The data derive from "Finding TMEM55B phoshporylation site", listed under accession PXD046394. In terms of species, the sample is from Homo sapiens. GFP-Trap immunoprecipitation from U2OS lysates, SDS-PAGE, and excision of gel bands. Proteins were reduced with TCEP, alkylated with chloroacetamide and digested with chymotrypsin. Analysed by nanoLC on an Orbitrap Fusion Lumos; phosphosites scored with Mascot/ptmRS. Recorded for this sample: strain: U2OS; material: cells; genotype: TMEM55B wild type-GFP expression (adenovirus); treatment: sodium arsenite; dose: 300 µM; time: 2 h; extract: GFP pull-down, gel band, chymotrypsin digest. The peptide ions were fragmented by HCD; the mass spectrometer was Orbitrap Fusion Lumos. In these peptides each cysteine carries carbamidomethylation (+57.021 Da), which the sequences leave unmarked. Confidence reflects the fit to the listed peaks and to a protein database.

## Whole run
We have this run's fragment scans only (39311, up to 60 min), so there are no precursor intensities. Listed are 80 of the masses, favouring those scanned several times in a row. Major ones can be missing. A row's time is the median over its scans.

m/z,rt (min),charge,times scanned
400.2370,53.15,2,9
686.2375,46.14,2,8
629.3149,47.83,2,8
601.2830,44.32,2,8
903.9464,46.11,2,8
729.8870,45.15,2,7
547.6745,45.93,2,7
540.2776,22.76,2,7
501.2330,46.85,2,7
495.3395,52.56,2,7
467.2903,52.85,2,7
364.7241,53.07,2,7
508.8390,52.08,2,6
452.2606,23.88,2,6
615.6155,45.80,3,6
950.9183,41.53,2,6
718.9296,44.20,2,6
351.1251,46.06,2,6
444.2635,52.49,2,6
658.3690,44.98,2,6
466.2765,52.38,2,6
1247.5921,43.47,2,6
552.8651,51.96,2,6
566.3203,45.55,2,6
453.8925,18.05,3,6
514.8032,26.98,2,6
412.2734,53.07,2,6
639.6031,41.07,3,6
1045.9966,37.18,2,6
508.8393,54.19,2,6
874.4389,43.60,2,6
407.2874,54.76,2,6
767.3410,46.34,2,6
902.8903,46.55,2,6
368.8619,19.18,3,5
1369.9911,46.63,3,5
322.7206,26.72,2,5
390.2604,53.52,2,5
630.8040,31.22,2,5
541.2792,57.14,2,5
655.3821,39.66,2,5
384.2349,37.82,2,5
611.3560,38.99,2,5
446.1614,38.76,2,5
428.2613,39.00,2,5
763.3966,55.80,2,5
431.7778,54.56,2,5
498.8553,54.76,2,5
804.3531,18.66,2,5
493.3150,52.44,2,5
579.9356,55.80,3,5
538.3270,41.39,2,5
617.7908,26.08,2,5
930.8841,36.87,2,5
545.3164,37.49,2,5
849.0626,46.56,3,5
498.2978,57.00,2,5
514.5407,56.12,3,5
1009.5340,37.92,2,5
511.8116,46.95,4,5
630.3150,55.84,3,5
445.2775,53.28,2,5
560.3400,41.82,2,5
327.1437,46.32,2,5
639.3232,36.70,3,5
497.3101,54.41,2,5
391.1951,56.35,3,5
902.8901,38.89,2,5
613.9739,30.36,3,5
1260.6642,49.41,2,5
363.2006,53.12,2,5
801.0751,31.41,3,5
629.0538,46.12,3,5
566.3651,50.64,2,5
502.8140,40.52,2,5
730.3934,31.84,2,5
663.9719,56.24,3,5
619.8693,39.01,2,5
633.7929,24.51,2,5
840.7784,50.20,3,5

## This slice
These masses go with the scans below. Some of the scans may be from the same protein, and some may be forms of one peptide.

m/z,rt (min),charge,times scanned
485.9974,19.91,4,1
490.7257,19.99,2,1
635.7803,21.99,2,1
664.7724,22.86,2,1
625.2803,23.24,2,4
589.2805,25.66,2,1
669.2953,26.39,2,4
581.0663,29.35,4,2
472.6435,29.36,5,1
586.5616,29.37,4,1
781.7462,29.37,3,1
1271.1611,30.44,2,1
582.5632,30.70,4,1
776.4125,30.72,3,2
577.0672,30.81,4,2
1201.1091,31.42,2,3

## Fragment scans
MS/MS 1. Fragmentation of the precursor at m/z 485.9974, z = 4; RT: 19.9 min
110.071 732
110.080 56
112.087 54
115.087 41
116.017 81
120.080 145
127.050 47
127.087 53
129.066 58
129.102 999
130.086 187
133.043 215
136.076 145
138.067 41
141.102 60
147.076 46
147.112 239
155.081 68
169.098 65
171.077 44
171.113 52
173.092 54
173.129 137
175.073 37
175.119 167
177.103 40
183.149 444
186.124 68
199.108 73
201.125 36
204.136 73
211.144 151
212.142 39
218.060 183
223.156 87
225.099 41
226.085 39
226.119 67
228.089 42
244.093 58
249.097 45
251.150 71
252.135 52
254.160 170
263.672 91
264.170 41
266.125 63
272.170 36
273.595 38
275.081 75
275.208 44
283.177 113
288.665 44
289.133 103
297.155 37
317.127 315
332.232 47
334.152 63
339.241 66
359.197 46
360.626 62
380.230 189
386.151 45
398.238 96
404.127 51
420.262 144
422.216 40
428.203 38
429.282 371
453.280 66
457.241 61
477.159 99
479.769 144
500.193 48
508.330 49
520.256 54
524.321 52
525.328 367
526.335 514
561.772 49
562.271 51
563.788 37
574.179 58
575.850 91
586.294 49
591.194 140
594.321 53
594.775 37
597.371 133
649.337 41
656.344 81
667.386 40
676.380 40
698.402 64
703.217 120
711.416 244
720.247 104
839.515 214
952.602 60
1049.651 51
Assignments:
  147.112 y1 +K
  275.208 y2 +K
  332.232 y3 +G
  429.282 y4 +P
  526.335 y5 +P
  263.672 y5 2+
  597.371 y6 +A
  711.416 y7 +N
  839.515 y8 +K
  420.262 y8 2+
  952.602 y9 +I
  1049.651 y10 +P
  525.328 y10 2+
  575.850 y11 2+ +T
  594.321 y17 3+
  218.060 b2 +CG
  317.127 b3 +V
  477.159 b4 +C
  591.194 b5 +N
  720.247 b6 +E
  129.102 y1-H2O
  130.086 y1-NH3
  667.386 y13-NH3 2+
  574.179 b5-NH3
  703.217 b6-NH3
  133.043 a1
  289.133 a3
  252.135 internal PPG
  283.177 internal PGK
  339.241 internal PIK
  380.230 internal PPGK
  404.127 internal CNE
  453.280 internal PIKN
  524.321 internal PIKNA
Sequences that fit:
- CGVCNEATPIKNAPPGKK, almost certain
Protein: Type 1 phosphatidylinositol 4,5-bisphosphate 4-phosphatase (PIP4P1, Q86T03)

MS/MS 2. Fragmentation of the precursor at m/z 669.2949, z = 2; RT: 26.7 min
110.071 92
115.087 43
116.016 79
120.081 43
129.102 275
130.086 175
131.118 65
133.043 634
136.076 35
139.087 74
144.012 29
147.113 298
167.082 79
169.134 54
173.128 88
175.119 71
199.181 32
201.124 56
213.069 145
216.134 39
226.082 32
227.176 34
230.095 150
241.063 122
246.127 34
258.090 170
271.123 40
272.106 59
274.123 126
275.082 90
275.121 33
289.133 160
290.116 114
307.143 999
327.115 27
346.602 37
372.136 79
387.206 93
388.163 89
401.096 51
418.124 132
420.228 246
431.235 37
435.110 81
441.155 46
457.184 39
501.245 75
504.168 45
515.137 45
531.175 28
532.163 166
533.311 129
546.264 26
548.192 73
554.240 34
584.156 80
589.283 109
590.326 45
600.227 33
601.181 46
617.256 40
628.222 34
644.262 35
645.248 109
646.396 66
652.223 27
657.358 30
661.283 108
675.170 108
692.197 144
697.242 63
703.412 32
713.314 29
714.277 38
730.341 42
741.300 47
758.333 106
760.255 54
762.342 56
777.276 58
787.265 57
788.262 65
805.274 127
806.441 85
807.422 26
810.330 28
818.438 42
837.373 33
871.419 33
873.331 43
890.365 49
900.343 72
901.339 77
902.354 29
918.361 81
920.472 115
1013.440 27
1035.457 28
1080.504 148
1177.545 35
Assignments:
  147.113 y1 +K
  307.143 y2 +C
  420.228 y3 +I
  533.311 y4 +L
  646.396 y5 +L
  806.441 y6 +C
  920.472 y7 +N
  1080.504 y8 +C
  1177.545 y9 +P
  589.283 y9 2+
  258.090 b2 +CP
  418.124 b3 +C
  532.163 b4 +N
  692.197 b5 +C
  805.274 b6 +L
  918.361 b7 +L
  129.102 y1-H2O
  130.086 y1-NH3
  289.133 y2-H2O
  290.116 y2-NH3
  515.137 b4-NH3
  675.170 b5-NH3
  787.265 b6-H2O
  788.262 b6-NH3
  900.343 b7-H2O
  901.339 b7-NH3
  1013.440 b8-H2O
  133.043 a1
  230.095 a2
  504.168 a4
  890.365 a7
  199.181 internal LL-CO
  227.176 internal LL
  246.127 internal CL-CO
  274.123 internal CL
  275.082 internal CN
  372.136 internal PCN
  387.206 internal CLL
  388.163 internal NCL
  435.110 internal CNC
  501.245 internal NCLL
  548.192 internal CNCL
  645.248 internal PCNCL
  758.333 internal PCNCLL
Sequences that fit:
- CPCNCLLICK, almost certain
Protein: Type 1 phosphatidylinositol 4,5-bisphosphate 4-phosphatase (PIP4P1, Q86T03) (or a close relative)

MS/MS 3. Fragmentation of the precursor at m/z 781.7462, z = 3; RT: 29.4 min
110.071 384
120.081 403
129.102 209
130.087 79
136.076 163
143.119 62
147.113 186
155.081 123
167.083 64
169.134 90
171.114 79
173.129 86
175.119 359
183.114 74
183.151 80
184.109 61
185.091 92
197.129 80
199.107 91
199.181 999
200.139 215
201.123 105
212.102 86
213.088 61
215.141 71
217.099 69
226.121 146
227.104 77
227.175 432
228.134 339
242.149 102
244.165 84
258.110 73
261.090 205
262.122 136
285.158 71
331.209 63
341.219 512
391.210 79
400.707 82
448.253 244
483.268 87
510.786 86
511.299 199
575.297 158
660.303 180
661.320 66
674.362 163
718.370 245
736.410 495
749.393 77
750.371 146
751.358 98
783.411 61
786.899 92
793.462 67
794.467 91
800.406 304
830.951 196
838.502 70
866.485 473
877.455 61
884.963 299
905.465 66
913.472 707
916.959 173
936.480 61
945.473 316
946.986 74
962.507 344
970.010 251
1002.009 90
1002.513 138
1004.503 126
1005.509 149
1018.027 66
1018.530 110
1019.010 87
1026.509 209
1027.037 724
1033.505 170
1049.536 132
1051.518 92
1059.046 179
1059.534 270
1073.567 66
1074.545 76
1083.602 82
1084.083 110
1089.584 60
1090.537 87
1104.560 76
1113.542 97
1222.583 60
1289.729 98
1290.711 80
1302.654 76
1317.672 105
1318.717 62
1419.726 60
Assignments: no assignments
Sequences that fit: unknown

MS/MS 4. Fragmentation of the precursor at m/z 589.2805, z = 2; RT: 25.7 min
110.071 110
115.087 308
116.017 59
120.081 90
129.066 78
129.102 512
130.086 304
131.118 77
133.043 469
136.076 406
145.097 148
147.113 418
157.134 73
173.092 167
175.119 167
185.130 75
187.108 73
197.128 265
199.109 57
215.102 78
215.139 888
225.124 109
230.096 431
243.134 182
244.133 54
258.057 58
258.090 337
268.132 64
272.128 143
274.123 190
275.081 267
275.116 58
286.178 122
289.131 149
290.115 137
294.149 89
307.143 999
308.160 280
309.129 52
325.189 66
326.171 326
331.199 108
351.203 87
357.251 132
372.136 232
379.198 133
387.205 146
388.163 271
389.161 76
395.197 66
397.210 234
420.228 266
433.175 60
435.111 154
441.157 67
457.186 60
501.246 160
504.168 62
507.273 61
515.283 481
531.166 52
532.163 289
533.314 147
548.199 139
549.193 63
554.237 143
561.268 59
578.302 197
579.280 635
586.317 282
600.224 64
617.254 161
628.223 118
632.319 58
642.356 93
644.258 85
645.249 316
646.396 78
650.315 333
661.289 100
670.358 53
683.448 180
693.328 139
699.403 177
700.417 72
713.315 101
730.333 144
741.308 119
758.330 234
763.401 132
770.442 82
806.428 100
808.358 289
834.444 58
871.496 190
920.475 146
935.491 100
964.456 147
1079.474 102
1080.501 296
Against scan 2, this peptide measures about 160.03 Da lighter. The peaks in common include that scan's y1, y2, y3, y4, y5, y6, y7 and y8. Moved by the same mass: that scan's b3 to 258.090 (b2 here), b4 to 372.136 (b3 here), b5 to 532.163 (b4 here), b6 to 645.249 (b5 here), b7 to 758.330 (b6 here).
Assignments:
  147.113 y1 +K
  307.143 y2 +C
  420.228 y3 +I
  533.314 y4 +L
  646.396 y5 +L
  806.428 y6 +C
  920.475 y7 +N
  1080.501 y8 +C
  258.090 b2 +PC
  372.136 b3 +N
  532.163 b4 +C
  645.249 b5 +L
  758.330 b6 +L
  129.102 y1-H2O
  130.086 y1-NH3
  289.131 y2-H2O
  290.115 y2-NH3
  628.223 b5-NH3
  741.308 b6-NH3
  230.096 a2
  504.168 a4
  617.254 a5
  730.333 a6
  387.205 internal CLL
  388.163 internal NCL
  435.111 internal CNC
  501.246 internal NCLL
  548.199 internal CNCL
  133.043 imm C(cam)
Sequences that fit:
- PCNCLLICK, almost certain
Protein: Type 1 phosphatidylinositol 4,5-bisphosphate 4-phosphatase (PIP4P1, Q86T03) (or a close relative)

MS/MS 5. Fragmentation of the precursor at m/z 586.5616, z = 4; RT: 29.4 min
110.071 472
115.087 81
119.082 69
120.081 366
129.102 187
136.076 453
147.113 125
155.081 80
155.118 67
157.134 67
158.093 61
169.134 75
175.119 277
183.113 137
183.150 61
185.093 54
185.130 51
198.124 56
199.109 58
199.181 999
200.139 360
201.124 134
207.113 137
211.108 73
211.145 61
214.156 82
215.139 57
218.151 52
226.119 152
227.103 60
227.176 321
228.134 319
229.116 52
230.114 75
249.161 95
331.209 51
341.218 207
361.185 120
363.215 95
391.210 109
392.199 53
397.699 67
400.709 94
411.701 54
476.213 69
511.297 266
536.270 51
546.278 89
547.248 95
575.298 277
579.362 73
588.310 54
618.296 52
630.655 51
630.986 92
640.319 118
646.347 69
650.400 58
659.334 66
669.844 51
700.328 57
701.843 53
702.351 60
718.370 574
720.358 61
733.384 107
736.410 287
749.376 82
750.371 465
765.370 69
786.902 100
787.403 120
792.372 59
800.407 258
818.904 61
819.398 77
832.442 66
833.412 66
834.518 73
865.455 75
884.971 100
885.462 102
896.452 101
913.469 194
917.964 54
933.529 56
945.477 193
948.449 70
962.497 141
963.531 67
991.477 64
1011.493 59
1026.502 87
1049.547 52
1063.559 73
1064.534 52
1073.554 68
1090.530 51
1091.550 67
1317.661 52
Assignments:
  175.119 y1 +R
  331.209 y3 +GV
  575.298 y5 +PM[+15.9949]
  800.407 y7 +PQ
  400.709 y7 2+
  476.213 y8 2+ +E[+21.9819]
  701.843 y13 2+
  750.371 y14 2+ +P
  818.904 y15 2+ +H
  546.278 y15 3+
  945.477 y18 2+ +GPV
  630.655 y18 3+
  227.176 b2 +II
  341.218 b3 +N
  884.971 b17 2+
  158.093 y1-NH3
  511.297 y5-CH4SO
  736.410 y7-CH4SO
  392.199 y7-NH3 2+
  669.844 y13-CH4SO 2+
  718.370 y14-CH4SO 2+
  786.902 y15-CH4SO 2+
  913.469 y18-CH4SO 2+
  199.181 a2
  391.210 internal GPVH
  110.071 imm H
  630.986 y18 3+ 13C
  702.351 y13 2+ 13C
  787.403 y15-CH4SO 2+ 13C
  819.398 y15 2+ 13C
Sequences that fit:
- IINLGPVHPGPLSPEPQPM[+15.9949]GVR and a sodium ion in place of a proton (+21.982 Da), position not fixed by the fragments, highly likely
Protein: Type 1 phosphatidylinositol 4,5-bisphosphate 4-phosphatase (PIP4P1, Q86T03)

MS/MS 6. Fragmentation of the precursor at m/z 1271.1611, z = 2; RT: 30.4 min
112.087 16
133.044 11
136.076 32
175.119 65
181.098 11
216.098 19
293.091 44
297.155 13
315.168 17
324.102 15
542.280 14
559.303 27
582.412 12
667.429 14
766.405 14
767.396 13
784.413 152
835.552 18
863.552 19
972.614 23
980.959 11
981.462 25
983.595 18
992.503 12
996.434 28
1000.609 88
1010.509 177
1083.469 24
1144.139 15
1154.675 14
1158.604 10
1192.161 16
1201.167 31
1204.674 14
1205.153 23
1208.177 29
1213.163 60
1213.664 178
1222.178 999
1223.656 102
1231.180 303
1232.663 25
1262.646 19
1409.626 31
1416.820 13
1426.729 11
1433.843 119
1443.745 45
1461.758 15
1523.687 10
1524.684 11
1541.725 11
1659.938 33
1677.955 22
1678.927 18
Assignments:
  175.119 y1 +R
  559.303 y5
  784.413 y7 +PQ
  1010.509 y9 +PE
  1541.725 y14
  667.429 b6
  863.552 b8 +PV
  1000.609 b9 +H
  1154.675 b11 +PG
  766.405 b14 2+ +PLS[+79.9663]
  542.280 y5-NH3
  767.396 y7-NH3
  992.503 y9-H2O
  1443.745 y14-H3PO4
  1523.687 y14-H2O
  1524.684 y14-NH3
  1144.139 y22-H3PO4 2+
  983.595 b9-NH3
  1433.843 b14-H3PO4
  1659.938 b16-H3PO4
  835.552 a8
  972.614 a9
  1222.178 p-H3PO4 2+
  1262.646 p-NH3 2+
  112.087 imm R-NH3
Sequences that fit:
- RIINLGPVHPGPLS[+79.9663]PEPQPMGVR, highly likely
Protein: Type 1 phosphatidylinositol 4,5-bisphosphate 4-phosphatase (PIP4P1, Q86T03)

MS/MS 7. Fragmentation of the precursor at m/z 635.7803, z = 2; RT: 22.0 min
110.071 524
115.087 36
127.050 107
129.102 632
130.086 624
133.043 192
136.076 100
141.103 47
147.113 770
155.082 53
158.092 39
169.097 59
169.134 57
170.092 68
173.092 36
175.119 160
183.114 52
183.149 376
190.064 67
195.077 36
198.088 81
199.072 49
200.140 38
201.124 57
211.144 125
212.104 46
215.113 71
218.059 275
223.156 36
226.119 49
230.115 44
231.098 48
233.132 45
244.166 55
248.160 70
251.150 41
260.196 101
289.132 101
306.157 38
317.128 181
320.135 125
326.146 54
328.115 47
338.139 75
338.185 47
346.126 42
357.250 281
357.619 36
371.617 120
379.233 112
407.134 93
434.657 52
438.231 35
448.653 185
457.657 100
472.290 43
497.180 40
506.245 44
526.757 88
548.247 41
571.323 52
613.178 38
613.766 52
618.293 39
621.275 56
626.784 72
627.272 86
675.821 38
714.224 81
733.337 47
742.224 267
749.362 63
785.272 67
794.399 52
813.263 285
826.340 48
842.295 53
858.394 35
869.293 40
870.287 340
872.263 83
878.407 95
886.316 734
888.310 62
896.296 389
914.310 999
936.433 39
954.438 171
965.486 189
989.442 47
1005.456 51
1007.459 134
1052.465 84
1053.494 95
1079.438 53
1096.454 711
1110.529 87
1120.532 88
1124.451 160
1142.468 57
Against scan 1, this peptide measures about 670.41 Da lighter. Recurring here: scan 1's b2, b3 and y1.
Assignments:
  147.113 y1 +K
  260.196 y2 +I
  357.250 y3 +P
  794.399 y7
  954.438 y8 +C
  1053.494 y9 +V
  1110.529 y10 +G
  218.059 b2 +CG
  317.128 b3 +V
  742.224 b6 +CNE[+21.9819]
  813.263 b7 +A
  914.310 b8 +T
  1124.451 b10 +PI
  129.102 y1-H2O
  130.086 y1-NH3
  936.433 y8-H2O
  896.296 b8-H2O
  133.043 a1
  190.064 a2
  289.132 a3
  785.272 a7
  886.316 a8
  1096.454 a10
  626.784 p-H2O 2+
  627.272 p-NH3 2+
Sequences that fit:
- CGVCNEATPIK with a sodium ion in place of a proton (+21.982 Da); the site is not settled, highly likely
Protein: Type 1 phosphatidylinositol 4,5-bisphosphate 4-phosphatase (PIP4P1, Q86T03)

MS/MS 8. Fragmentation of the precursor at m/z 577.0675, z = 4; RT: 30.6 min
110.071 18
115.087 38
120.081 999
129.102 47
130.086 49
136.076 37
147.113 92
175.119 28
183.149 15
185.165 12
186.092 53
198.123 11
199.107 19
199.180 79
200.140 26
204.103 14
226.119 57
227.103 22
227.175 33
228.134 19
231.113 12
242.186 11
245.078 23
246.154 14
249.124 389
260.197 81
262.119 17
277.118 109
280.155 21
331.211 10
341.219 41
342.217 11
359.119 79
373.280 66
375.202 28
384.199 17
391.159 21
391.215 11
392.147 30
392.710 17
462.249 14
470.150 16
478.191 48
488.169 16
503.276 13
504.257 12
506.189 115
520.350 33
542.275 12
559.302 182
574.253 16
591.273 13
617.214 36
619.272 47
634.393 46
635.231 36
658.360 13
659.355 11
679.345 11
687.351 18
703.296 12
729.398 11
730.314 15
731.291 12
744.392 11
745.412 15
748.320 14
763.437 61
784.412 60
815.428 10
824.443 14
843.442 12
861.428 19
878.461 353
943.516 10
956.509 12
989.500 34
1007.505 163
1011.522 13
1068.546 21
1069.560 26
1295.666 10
Compared with scan 5, this peptide measures about 37.98 Da lighter. Shared peaks include scan 5's b2, b3, y1 and y3.
Assignments:
  175.119 y1 +R
  331.211 y3 +GV
  462.249 y4 +M
  559.302 y5 +P
  280.155 y5 2+
  784.412 y7 +PQ
  392.710 y7 2+
  227.175 b2 +II
  341.219 b3 +N
  542.275 y5-NH3
  384.199 y7-NH3 2+
  199.180 a2
  110.071 imm H
Sequences that fit:
- IINLGPVHPGPLSPEPQPMGVR, highly likely
Protein: Type 1 phosphatidylinositol 4,5-bisphosphate 4-phosphatase (PIP4P1, Q86T03)
Probably mixed in: FEDENFILK [z=2] - y1 147.113, y2 260.197, b2 277.118, y3 373.280, b3 392.147, y4 520.350, y5 634.393, b5 635.231, y6 763.437, y7 878.461, y8 1007.505

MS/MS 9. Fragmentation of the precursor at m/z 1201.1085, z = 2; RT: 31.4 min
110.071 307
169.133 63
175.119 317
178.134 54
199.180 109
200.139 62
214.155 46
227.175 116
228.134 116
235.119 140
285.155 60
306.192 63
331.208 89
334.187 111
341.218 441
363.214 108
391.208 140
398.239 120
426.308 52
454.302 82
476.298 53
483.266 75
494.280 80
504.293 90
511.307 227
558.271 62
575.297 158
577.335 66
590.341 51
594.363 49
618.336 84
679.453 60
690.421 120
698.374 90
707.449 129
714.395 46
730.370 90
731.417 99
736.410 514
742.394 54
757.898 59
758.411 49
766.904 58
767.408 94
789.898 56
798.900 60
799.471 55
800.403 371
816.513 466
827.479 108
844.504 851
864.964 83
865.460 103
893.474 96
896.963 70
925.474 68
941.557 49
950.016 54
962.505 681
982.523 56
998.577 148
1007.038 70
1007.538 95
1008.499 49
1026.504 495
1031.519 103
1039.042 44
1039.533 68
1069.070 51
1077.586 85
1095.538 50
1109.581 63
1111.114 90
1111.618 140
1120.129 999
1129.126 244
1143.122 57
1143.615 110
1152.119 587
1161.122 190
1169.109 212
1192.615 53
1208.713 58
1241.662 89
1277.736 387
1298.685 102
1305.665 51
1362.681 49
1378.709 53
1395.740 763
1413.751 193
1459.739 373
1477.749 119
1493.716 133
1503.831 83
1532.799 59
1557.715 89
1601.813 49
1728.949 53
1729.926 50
Compared with scan 5, this peptide measures about 57.99 Da heavier. The peaks in common include that scan's b2, b3, y1, y3, y5 and y7.
Assignments:
  175.119 y1 +R
  331.208 y3 +GV
  575.297 y5 +PM[+15.9949]
  800.403 y7 +PQ
  1026.504 y9 +PE
  1557.715 y14
  227.175 b2 +II
  341.218 b3 +N
  454.302 b4 +L
  707.449 b7 +GPV
  844.504 b8 +H
  941.557 b9 +P
  998.577 b10 +G
  1208.713 b12 +PL
  1601.813 b15 +S[+79.9663]PE
  558.271 y5-NH3
  736.410 y7-CH4SO
  962.505 y9-CH4SO
  1008.499 y9-H2O
  1305.665 y12-H3PO4
  1362.681 y13-H3PO4
  1459.739 y14-H3PO4
  1493.716 y14-CH4SO
  730.370 y14-H3PO4 2+
  798.900 y15-H3PO4 2+
  896.963 y17-H3PO4 2+
  925.474 y18-H3PO4 2+
  1039.042 y20-H3PO4 2+
  690.421 b7-NH3
  827.479 b8-NH3
  1277.736 b13-H3PO4
  1503.831 b15-H3PO4
  1728.949 b17-H3PO4
  199.180 a2
  426.308 a4
  679.453 a7
  816.513 a8
  1152.119 p-H3PO4 2+
  1169.109 p-CH4SO 2+
  200.139 internal IN-CO
  228.134 internal IN
  235.119 internal HP
  285.155 internal NLG
  334.187 internal PVH
  391.208 internal GPVH
  398.239 internal INLG
  110.071 imm H
Sequences that fit:
- IINLGPVHPGPLS[+79.9663]PEPQPM[+15.9949]GVR, almost certain
Protein: Type 1 phosphatidylinositol 4,5-bisphosphate 4-phosphatase (PIP4P1, Q86T03)

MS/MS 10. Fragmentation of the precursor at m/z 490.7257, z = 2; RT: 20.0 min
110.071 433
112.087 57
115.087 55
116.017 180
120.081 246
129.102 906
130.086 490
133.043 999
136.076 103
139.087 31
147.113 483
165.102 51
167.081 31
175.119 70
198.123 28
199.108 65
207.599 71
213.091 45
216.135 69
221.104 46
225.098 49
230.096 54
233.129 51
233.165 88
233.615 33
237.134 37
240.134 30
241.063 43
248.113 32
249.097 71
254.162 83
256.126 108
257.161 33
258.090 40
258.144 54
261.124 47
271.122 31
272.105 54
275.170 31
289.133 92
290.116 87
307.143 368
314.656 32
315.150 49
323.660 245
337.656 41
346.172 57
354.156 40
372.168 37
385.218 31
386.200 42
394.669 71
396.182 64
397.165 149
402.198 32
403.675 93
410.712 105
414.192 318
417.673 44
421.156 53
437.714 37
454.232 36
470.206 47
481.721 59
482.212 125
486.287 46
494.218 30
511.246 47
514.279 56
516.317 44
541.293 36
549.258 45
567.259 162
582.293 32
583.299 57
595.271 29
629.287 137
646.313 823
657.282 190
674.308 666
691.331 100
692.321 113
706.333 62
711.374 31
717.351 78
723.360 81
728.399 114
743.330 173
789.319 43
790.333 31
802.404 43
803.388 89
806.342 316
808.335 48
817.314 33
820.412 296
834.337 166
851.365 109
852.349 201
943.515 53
Assignments:
  147.113 y1 +K
  307.143 y2 +C
  470.206 y3 +Y
  567.259 y4 +P
  723.360 y5 +R
  820.412 y6 +P
  410.712 y6 2+
  258.090 b2 +CP
  414.192 b3 +R
  511.246 b4 +P
  256.126 b4 2+
  674.308 b5 +Y
  337.656 b5 2+
  834.337 b6 +C
  417.673 b6 2+
  129.102 y1-H2O
  130.086 y1-NH3
  289.133 y2-H2O
  290.116 y2-NH3
  706.333 y5-NH3
  803.388 y6-NH3
  402.198 y6-NH3 2+
  396.182 b3-H2O
  397.165 b3-NH3
  494.218 b4-NH3
  657.282 b5-NH3
  817.314 b6-NH3
  133.043 a1
  230.096 a2
  386.200 a3
  646.313 a5
  806.342 a6
  481.721 p-H2O 2+
  482.212 p-NH3 2+
  233.129 internal PY-CO
  254.162 internal PR
  261.124 internal PY
  421.156 internal PYC
  514.279 internal PRPY
  112.087 imm R-NH3
  136.076 imm Y
Sequences that fit:
- CPRPYCK, almost certain
Protein: Type 1 phosphatidylinositol 4,5-bisphosphate 4-phosphatase (PIP4P1, Q86T03)

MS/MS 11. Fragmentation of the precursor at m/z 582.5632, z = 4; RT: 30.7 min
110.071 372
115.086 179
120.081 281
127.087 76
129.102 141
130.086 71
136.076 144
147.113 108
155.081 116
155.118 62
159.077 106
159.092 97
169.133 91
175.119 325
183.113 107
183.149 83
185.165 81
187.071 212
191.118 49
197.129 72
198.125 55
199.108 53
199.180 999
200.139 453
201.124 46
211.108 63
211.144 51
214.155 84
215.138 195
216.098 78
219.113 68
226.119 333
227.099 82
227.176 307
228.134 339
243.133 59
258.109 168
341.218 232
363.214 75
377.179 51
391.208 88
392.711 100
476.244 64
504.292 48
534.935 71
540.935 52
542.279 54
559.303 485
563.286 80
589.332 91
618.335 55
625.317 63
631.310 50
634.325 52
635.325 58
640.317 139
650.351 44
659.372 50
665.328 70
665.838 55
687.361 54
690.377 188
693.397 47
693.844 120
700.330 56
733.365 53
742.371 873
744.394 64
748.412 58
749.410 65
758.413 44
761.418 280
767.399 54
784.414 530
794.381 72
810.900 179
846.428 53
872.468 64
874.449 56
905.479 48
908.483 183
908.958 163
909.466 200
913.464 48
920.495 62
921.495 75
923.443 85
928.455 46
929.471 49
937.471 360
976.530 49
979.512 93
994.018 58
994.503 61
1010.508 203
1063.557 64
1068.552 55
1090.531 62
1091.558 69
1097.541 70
Assignments: no assignments
Sequences that fit: none found

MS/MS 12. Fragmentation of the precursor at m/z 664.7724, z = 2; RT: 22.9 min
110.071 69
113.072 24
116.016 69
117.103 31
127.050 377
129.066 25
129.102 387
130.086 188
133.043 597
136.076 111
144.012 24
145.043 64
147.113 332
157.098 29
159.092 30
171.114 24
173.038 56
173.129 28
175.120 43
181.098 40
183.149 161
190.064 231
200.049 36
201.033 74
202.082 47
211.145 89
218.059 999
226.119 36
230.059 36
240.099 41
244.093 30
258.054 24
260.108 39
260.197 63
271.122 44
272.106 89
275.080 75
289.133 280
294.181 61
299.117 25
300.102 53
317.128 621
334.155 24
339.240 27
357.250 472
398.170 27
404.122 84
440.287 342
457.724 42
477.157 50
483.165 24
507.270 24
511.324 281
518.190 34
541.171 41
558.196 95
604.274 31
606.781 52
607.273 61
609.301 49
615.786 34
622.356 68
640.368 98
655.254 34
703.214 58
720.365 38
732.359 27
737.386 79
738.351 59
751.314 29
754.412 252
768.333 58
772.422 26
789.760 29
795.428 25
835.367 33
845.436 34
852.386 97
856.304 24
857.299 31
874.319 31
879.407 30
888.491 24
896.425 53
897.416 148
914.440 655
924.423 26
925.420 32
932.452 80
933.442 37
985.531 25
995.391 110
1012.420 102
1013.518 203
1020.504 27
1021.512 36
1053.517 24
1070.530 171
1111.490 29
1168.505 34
Compared with scan 7, this peptide measures about 57.98 Da heavier. Recurring here: scan 7's b2, b3, y1, y2 and y3. Shifted by that mass: that scan's y7 to 852.386, y8 to 1012.420, y9 to 1111.490, y10 to 1168.505.
Assignments:
  147.113 y1 +K
  260.197 y2 +I
  357.250 y3 +P
  609.301 y5 +AT[+79.9663]
  738.351 y6 +E
  852.386 y7 +N
  1012.420 y8 +C
  1111.490 y9 +V
  1168.505 y10 +G
  218.059 b2 +CG
  317.128 b3 +V
  477.157 b4 +C
  129.102 y1-H2O
  130.086 y1-NH3
  339.240 y3-H2O
  440.287 y4-H3PO4
  511.324 y5-H3PO4
  640.368 y6-H3PO4
  754.412 y7-H3PO4
  835.367 y7-NH3
  914.440 y8-H3PO4
  995.391 y8-NH3
  457.724 y8-H3PO4 2+
  1013.518 y9-H3PO4
  1070.530 y10-H3PO4
  200.049 b2-H2O
  299.117 b3-H2O
  703.214 b6-NH3
  874.319 b8-H3PO4
  133.043 a1
  190.064 a2
  289.133 a3
  615.786 p-H3PO4 2+
  157.098 internal GV
  183.149 internal PI-CO
  211.145 internal PI
  244.093 internal NE
  260.108 internal VC
  275.080 internal CN
  404.122 internal CNE
Sequences that fit:
- CGVCNEAT[+79.9663]PIK, almost certain
Protein: Type 1 phosphatidylinositol 4,5-bisphosphate 4-phosphatase (PIP4P1, Q86T03)

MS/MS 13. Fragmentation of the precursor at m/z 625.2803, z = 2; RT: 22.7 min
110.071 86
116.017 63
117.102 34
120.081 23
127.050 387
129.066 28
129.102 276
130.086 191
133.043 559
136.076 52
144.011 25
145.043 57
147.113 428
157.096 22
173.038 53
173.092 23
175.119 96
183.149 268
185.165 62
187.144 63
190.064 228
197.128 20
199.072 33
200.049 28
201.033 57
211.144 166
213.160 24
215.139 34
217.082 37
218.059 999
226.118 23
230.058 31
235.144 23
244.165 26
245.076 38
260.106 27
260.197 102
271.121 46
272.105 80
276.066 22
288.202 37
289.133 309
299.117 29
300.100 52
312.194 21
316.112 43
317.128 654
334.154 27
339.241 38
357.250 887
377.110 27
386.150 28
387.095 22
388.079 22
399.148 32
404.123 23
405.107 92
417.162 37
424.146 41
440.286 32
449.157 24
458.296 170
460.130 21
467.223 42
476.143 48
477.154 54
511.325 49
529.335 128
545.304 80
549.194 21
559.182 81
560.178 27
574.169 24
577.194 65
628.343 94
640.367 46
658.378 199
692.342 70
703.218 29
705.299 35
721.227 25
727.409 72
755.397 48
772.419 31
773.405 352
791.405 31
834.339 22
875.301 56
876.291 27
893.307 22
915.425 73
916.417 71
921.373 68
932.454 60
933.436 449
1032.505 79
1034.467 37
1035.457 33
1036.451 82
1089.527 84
Against scan 7, this peptide measures about 21.00 Da lighter. Recurring here: scan 7's b2, b3, y1, y2 and y3. Shifted by that mass: that scan's b6 to 721.227, b8 to 893.307, y7 to 773.405, y8 to 933.436, y9 to 1032.505.
Assignments:
  147.113 y1 +K
  260.197 y2 +I
  357.250 y3 +P
  458.296 y4 +T
  529.335 y5 +A
  658.378 y6 +E
  773.405 y7 +N[+0.9840]
  933.436 y8 +C
  467.223 y8 2+
  1032.505 y9 +V
  1089.527 y10 +G
  218.059 b2 +CG
  317.128 b3 +V
  477.154 b4 +C
  721.227 b6 +N[+0.9840]E
  893.307 b8 +AT
  129.102 y1-H2O
  130.086 y1-NH3
  339.241 y3-H2O
  440.286 y4-H2O
  511.325 y5-H2O
  640.367 y6-H2O
  755.397 y7-H2O
  915.425 y8-H2O
  916.417 y8-NH3
  200.049 b2-H2O
  299.117 b3-H2O
  574.169 b5-H2O
  703.218 b6-H2O
  875.301 b8-H2O
  876.291 b8-NH3
  133.043 a1
  190.064 a2
  289.133 a3
  157.096 internal GV
  173.092 internal AT
  183.149 internal PI-CO
  211.144 internal PI
  217.082 internal N[+0.9840]E-CO
  245.076 internal N[+0.9840]E
  260.106 internal VC
  276.066 internal CN[+0.9840]
  312.194 internal TPI
  316.112 internal N[+0.9840]EA
  387.095 internal CN[+0.9840]E-H2O
  405.107 internal CN[+0.9840]E
  417.162 internal N[+0.9840]EAT
  476.143 internal CN[+0.9840]EA
Sequences that fit:
- CGVCN[+0.9840]EATPIK, almost certain
Protein: Type 1 phosphatidylinositol 4,5-bisphosphate 4-phosphatase (PIP4P1, Q86T03)

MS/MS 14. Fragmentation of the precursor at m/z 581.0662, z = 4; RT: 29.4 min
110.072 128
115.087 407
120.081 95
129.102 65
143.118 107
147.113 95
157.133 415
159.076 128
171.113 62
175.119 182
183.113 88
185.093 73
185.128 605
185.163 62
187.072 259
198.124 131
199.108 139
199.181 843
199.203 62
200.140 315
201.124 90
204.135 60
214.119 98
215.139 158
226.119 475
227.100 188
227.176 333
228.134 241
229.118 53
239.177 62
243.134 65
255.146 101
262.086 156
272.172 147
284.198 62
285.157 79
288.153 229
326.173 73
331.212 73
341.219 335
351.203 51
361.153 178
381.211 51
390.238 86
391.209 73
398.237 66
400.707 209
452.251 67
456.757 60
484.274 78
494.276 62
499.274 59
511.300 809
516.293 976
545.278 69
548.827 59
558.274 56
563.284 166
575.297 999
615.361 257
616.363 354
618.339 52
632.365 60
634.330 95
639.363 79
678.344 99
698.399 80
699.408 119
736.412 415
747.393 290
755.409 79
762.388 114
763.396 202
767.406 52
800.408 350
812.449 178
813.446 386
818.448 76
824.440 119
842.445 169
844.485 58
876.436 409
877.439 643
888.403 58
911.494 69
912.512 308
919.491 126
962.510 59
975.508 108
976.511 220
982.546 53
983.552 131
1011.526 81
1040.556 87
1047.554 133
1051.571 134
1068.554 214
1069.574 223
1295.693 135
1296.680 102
Compared with scan 8, the neutral mass is about 15.99 Da heavier. Shared peaks include scan 8's b2, b3, y1 and y3. Shifted by that mass, divided by the ion's charge: scan 8's y5 to 575.297, y5 2+ to 288.153, y7 to 800.408, y7 2+ to 400.707.
Assignments:
  175.119 y1 +R
  331.212 y3 +GV
  575.297 y5 +PM[+15.9949]
  288.153 y5 2+
  800.408 y7 +PQ
  400.707 y7 2+
  227.176 b2 +II
  341.219 b3 +N
  511.300 y5-CH4SO
  558.274 y5-NH3
  639.363 y6-CH4SO
  736.412 y7-CH4SO
  962.510 y9-CH4SO
  199.181 a2
  285.157 internal NLG
  391.209 internal GPVH
  398.237 internal INLG
  452.251 internal PGPLS
  110.072 imm H
Sequences that fit:
- IINLGPVHPGPLSPEPQPM[+15.9949]GVR, highly likely
Protein: Type 1 phosphatidylinositol 4,5-bisphosphate 4-phosphatase (PIP4P1, Q86T03)
Probably mixed in: DAVEDLESVGK [z=2] - y1 147.113, b2 187.072, y2 204.135, y4 390.238, y6 632.365, y7 747.393, y8 876.436

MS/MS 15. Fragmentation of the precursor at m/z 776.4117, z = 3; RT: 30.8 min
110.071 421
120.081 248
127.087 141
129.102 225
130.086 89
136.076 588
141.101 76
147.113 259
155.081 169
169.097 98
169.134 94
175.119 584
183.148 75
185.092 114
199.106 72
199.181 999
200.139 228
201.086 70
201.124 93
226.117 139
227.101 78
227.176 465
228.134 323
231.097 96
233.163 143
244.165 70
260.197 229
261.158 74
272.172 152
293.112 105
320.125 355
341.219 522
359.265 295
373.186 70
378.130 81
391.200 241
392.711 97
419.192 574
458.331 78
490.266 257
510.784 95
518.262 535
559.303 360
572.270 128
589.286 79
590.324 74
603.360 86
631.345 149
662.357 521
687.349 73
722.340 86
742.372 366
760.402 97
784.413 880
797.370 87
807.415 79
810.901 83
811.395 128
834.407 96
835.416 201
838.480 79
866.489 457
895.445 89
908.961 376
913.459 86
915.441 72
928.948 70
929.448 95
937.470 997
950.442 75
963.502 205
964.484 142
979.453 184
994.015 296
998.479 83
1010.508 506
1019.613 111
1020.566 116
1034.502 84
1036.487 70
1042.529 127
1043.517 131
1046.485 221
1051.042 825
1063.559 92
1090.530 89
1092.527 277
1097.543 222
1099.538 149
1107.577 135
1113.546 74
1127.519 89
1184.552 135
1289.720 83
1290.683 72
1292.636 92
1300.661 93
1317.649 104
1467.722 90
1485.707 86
Assignments: no assignments
Sequences that fit: none found

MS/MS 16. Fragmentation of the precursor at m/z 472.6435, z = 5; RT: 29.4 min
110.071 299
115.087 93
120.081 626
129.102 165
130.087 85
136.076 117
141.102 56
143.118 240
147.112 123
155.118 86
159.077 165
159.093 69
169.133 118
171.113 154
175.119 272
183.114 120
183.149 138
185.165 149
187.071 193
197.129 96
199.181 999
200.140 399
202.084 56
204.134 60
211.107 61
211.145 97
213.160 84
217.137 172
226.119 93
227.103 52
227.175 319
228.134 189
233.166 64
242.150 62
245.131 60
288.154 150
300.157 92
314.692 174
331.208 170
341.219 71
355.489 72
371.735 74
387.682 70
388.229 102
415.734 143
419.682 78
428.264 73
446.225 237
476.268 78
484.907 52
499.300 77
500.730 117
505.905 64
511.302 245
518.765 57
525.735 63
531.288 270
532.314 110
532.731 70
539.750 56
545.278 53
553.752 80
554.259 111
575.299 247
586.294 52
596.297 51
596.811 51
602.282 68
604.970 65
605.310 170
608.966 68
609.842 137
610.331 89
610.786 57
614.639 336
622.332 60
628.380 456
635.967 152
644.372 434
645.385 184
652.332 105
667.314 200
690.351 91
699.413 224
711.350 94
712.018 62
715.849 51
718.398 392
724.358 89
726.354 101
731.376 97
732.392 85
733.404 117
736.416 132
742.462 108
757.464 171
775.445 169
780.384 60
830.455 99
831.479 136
Assignments:
  175.119 y1 +R
  331.208 y3 +GV
  575.299 y5 +PM[+15.9949]
  288.154 y5 2+
  532.731 y9 2+
  635.967 y18 3+
  227.175 b2 +II
  341.219 b3 +N
  780.384 b15 2+
  511.302 y5-CH4SO
  500.730 y9-CH4SO 2+
  199.181 a2
  110.071 imm H
Sequences that fit:
- IINLGPVHPGPLSPEPQPM[+15.9949]GVR plus a calcium ion in place of two protons (+37.947 Da), site not determined, about even
Protein: Type 1 phosphatidylinositol 4,5-bisphosphate 4-phosphatase (PIP4P1, Q86T03), if the peptide is right

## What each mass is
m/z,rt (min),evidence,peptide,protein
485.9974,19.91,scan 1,CGVCNEATPIKNAPPGKK,PIP4P1
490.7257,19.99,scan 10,CPRPYCK,PIP4P1
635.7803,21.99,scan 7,CGVCNEATPIK with a sodium ion in place of a proton (+21.982 Da); the site is not settled,PIP4P1
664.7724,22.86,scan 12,CGVCNEAT[+79.9663]PIK,PIP4P1
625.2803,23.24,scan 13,CGVCN[+0.9840]EATPIK,PIP4P1
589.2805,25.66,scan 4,PCNCLLICK,PIP4P1 (or a close relative)
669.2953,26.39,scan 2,CPCNCLLICK,PIP4P1 (or a close relative)
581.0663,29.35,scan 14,IINLGPVHPGPLSPEPQPM[+15.9949]GVR,PIP4P1
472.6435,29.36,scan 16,"IINLGPVHPGPLSPEPQPM[+15.9949]GVR plus a calcium ion in place of two protons (+37.947 Da), site not determined (only a guess)","PIP4P1, if the peptide is right"
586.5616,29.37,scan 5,IINLGPVHPGPLSPEPQPM[+15.9949]GVR + a sodium ion in place of a proton (+21.982 Da) (site open),PIP4P1
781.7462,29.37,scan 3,unknown,-
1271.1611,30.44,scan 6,RIINLGPVHPGPLS[+79.9663]PEPQPMGVR,PIP4P1
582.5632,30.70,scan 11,unknown,-
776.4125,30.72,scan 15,unknown,-
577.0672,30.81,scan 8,IINLGPVHPGPLSPEPQPMGVR,PIP4P1
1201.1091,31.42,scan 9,IINLGPVHPGPLS[+79.9663]PEPQPM[+15.9949]GVR,PIP4P1

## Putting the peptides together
- Scans 1, 2, 4, 5, 6, 7, 8, 9, 10, 12, 13 and 14: 7 peptides of Type 1 phosphatidylinositol 4,5-bisphosphate 4-phosphatase (PIP4P1, Q86T03). These scans cover residues 104-121, 125-134 and 142-171 of its 277 residues. 2 of the peptides could also come from a close relative. Scan 16 may belong here too.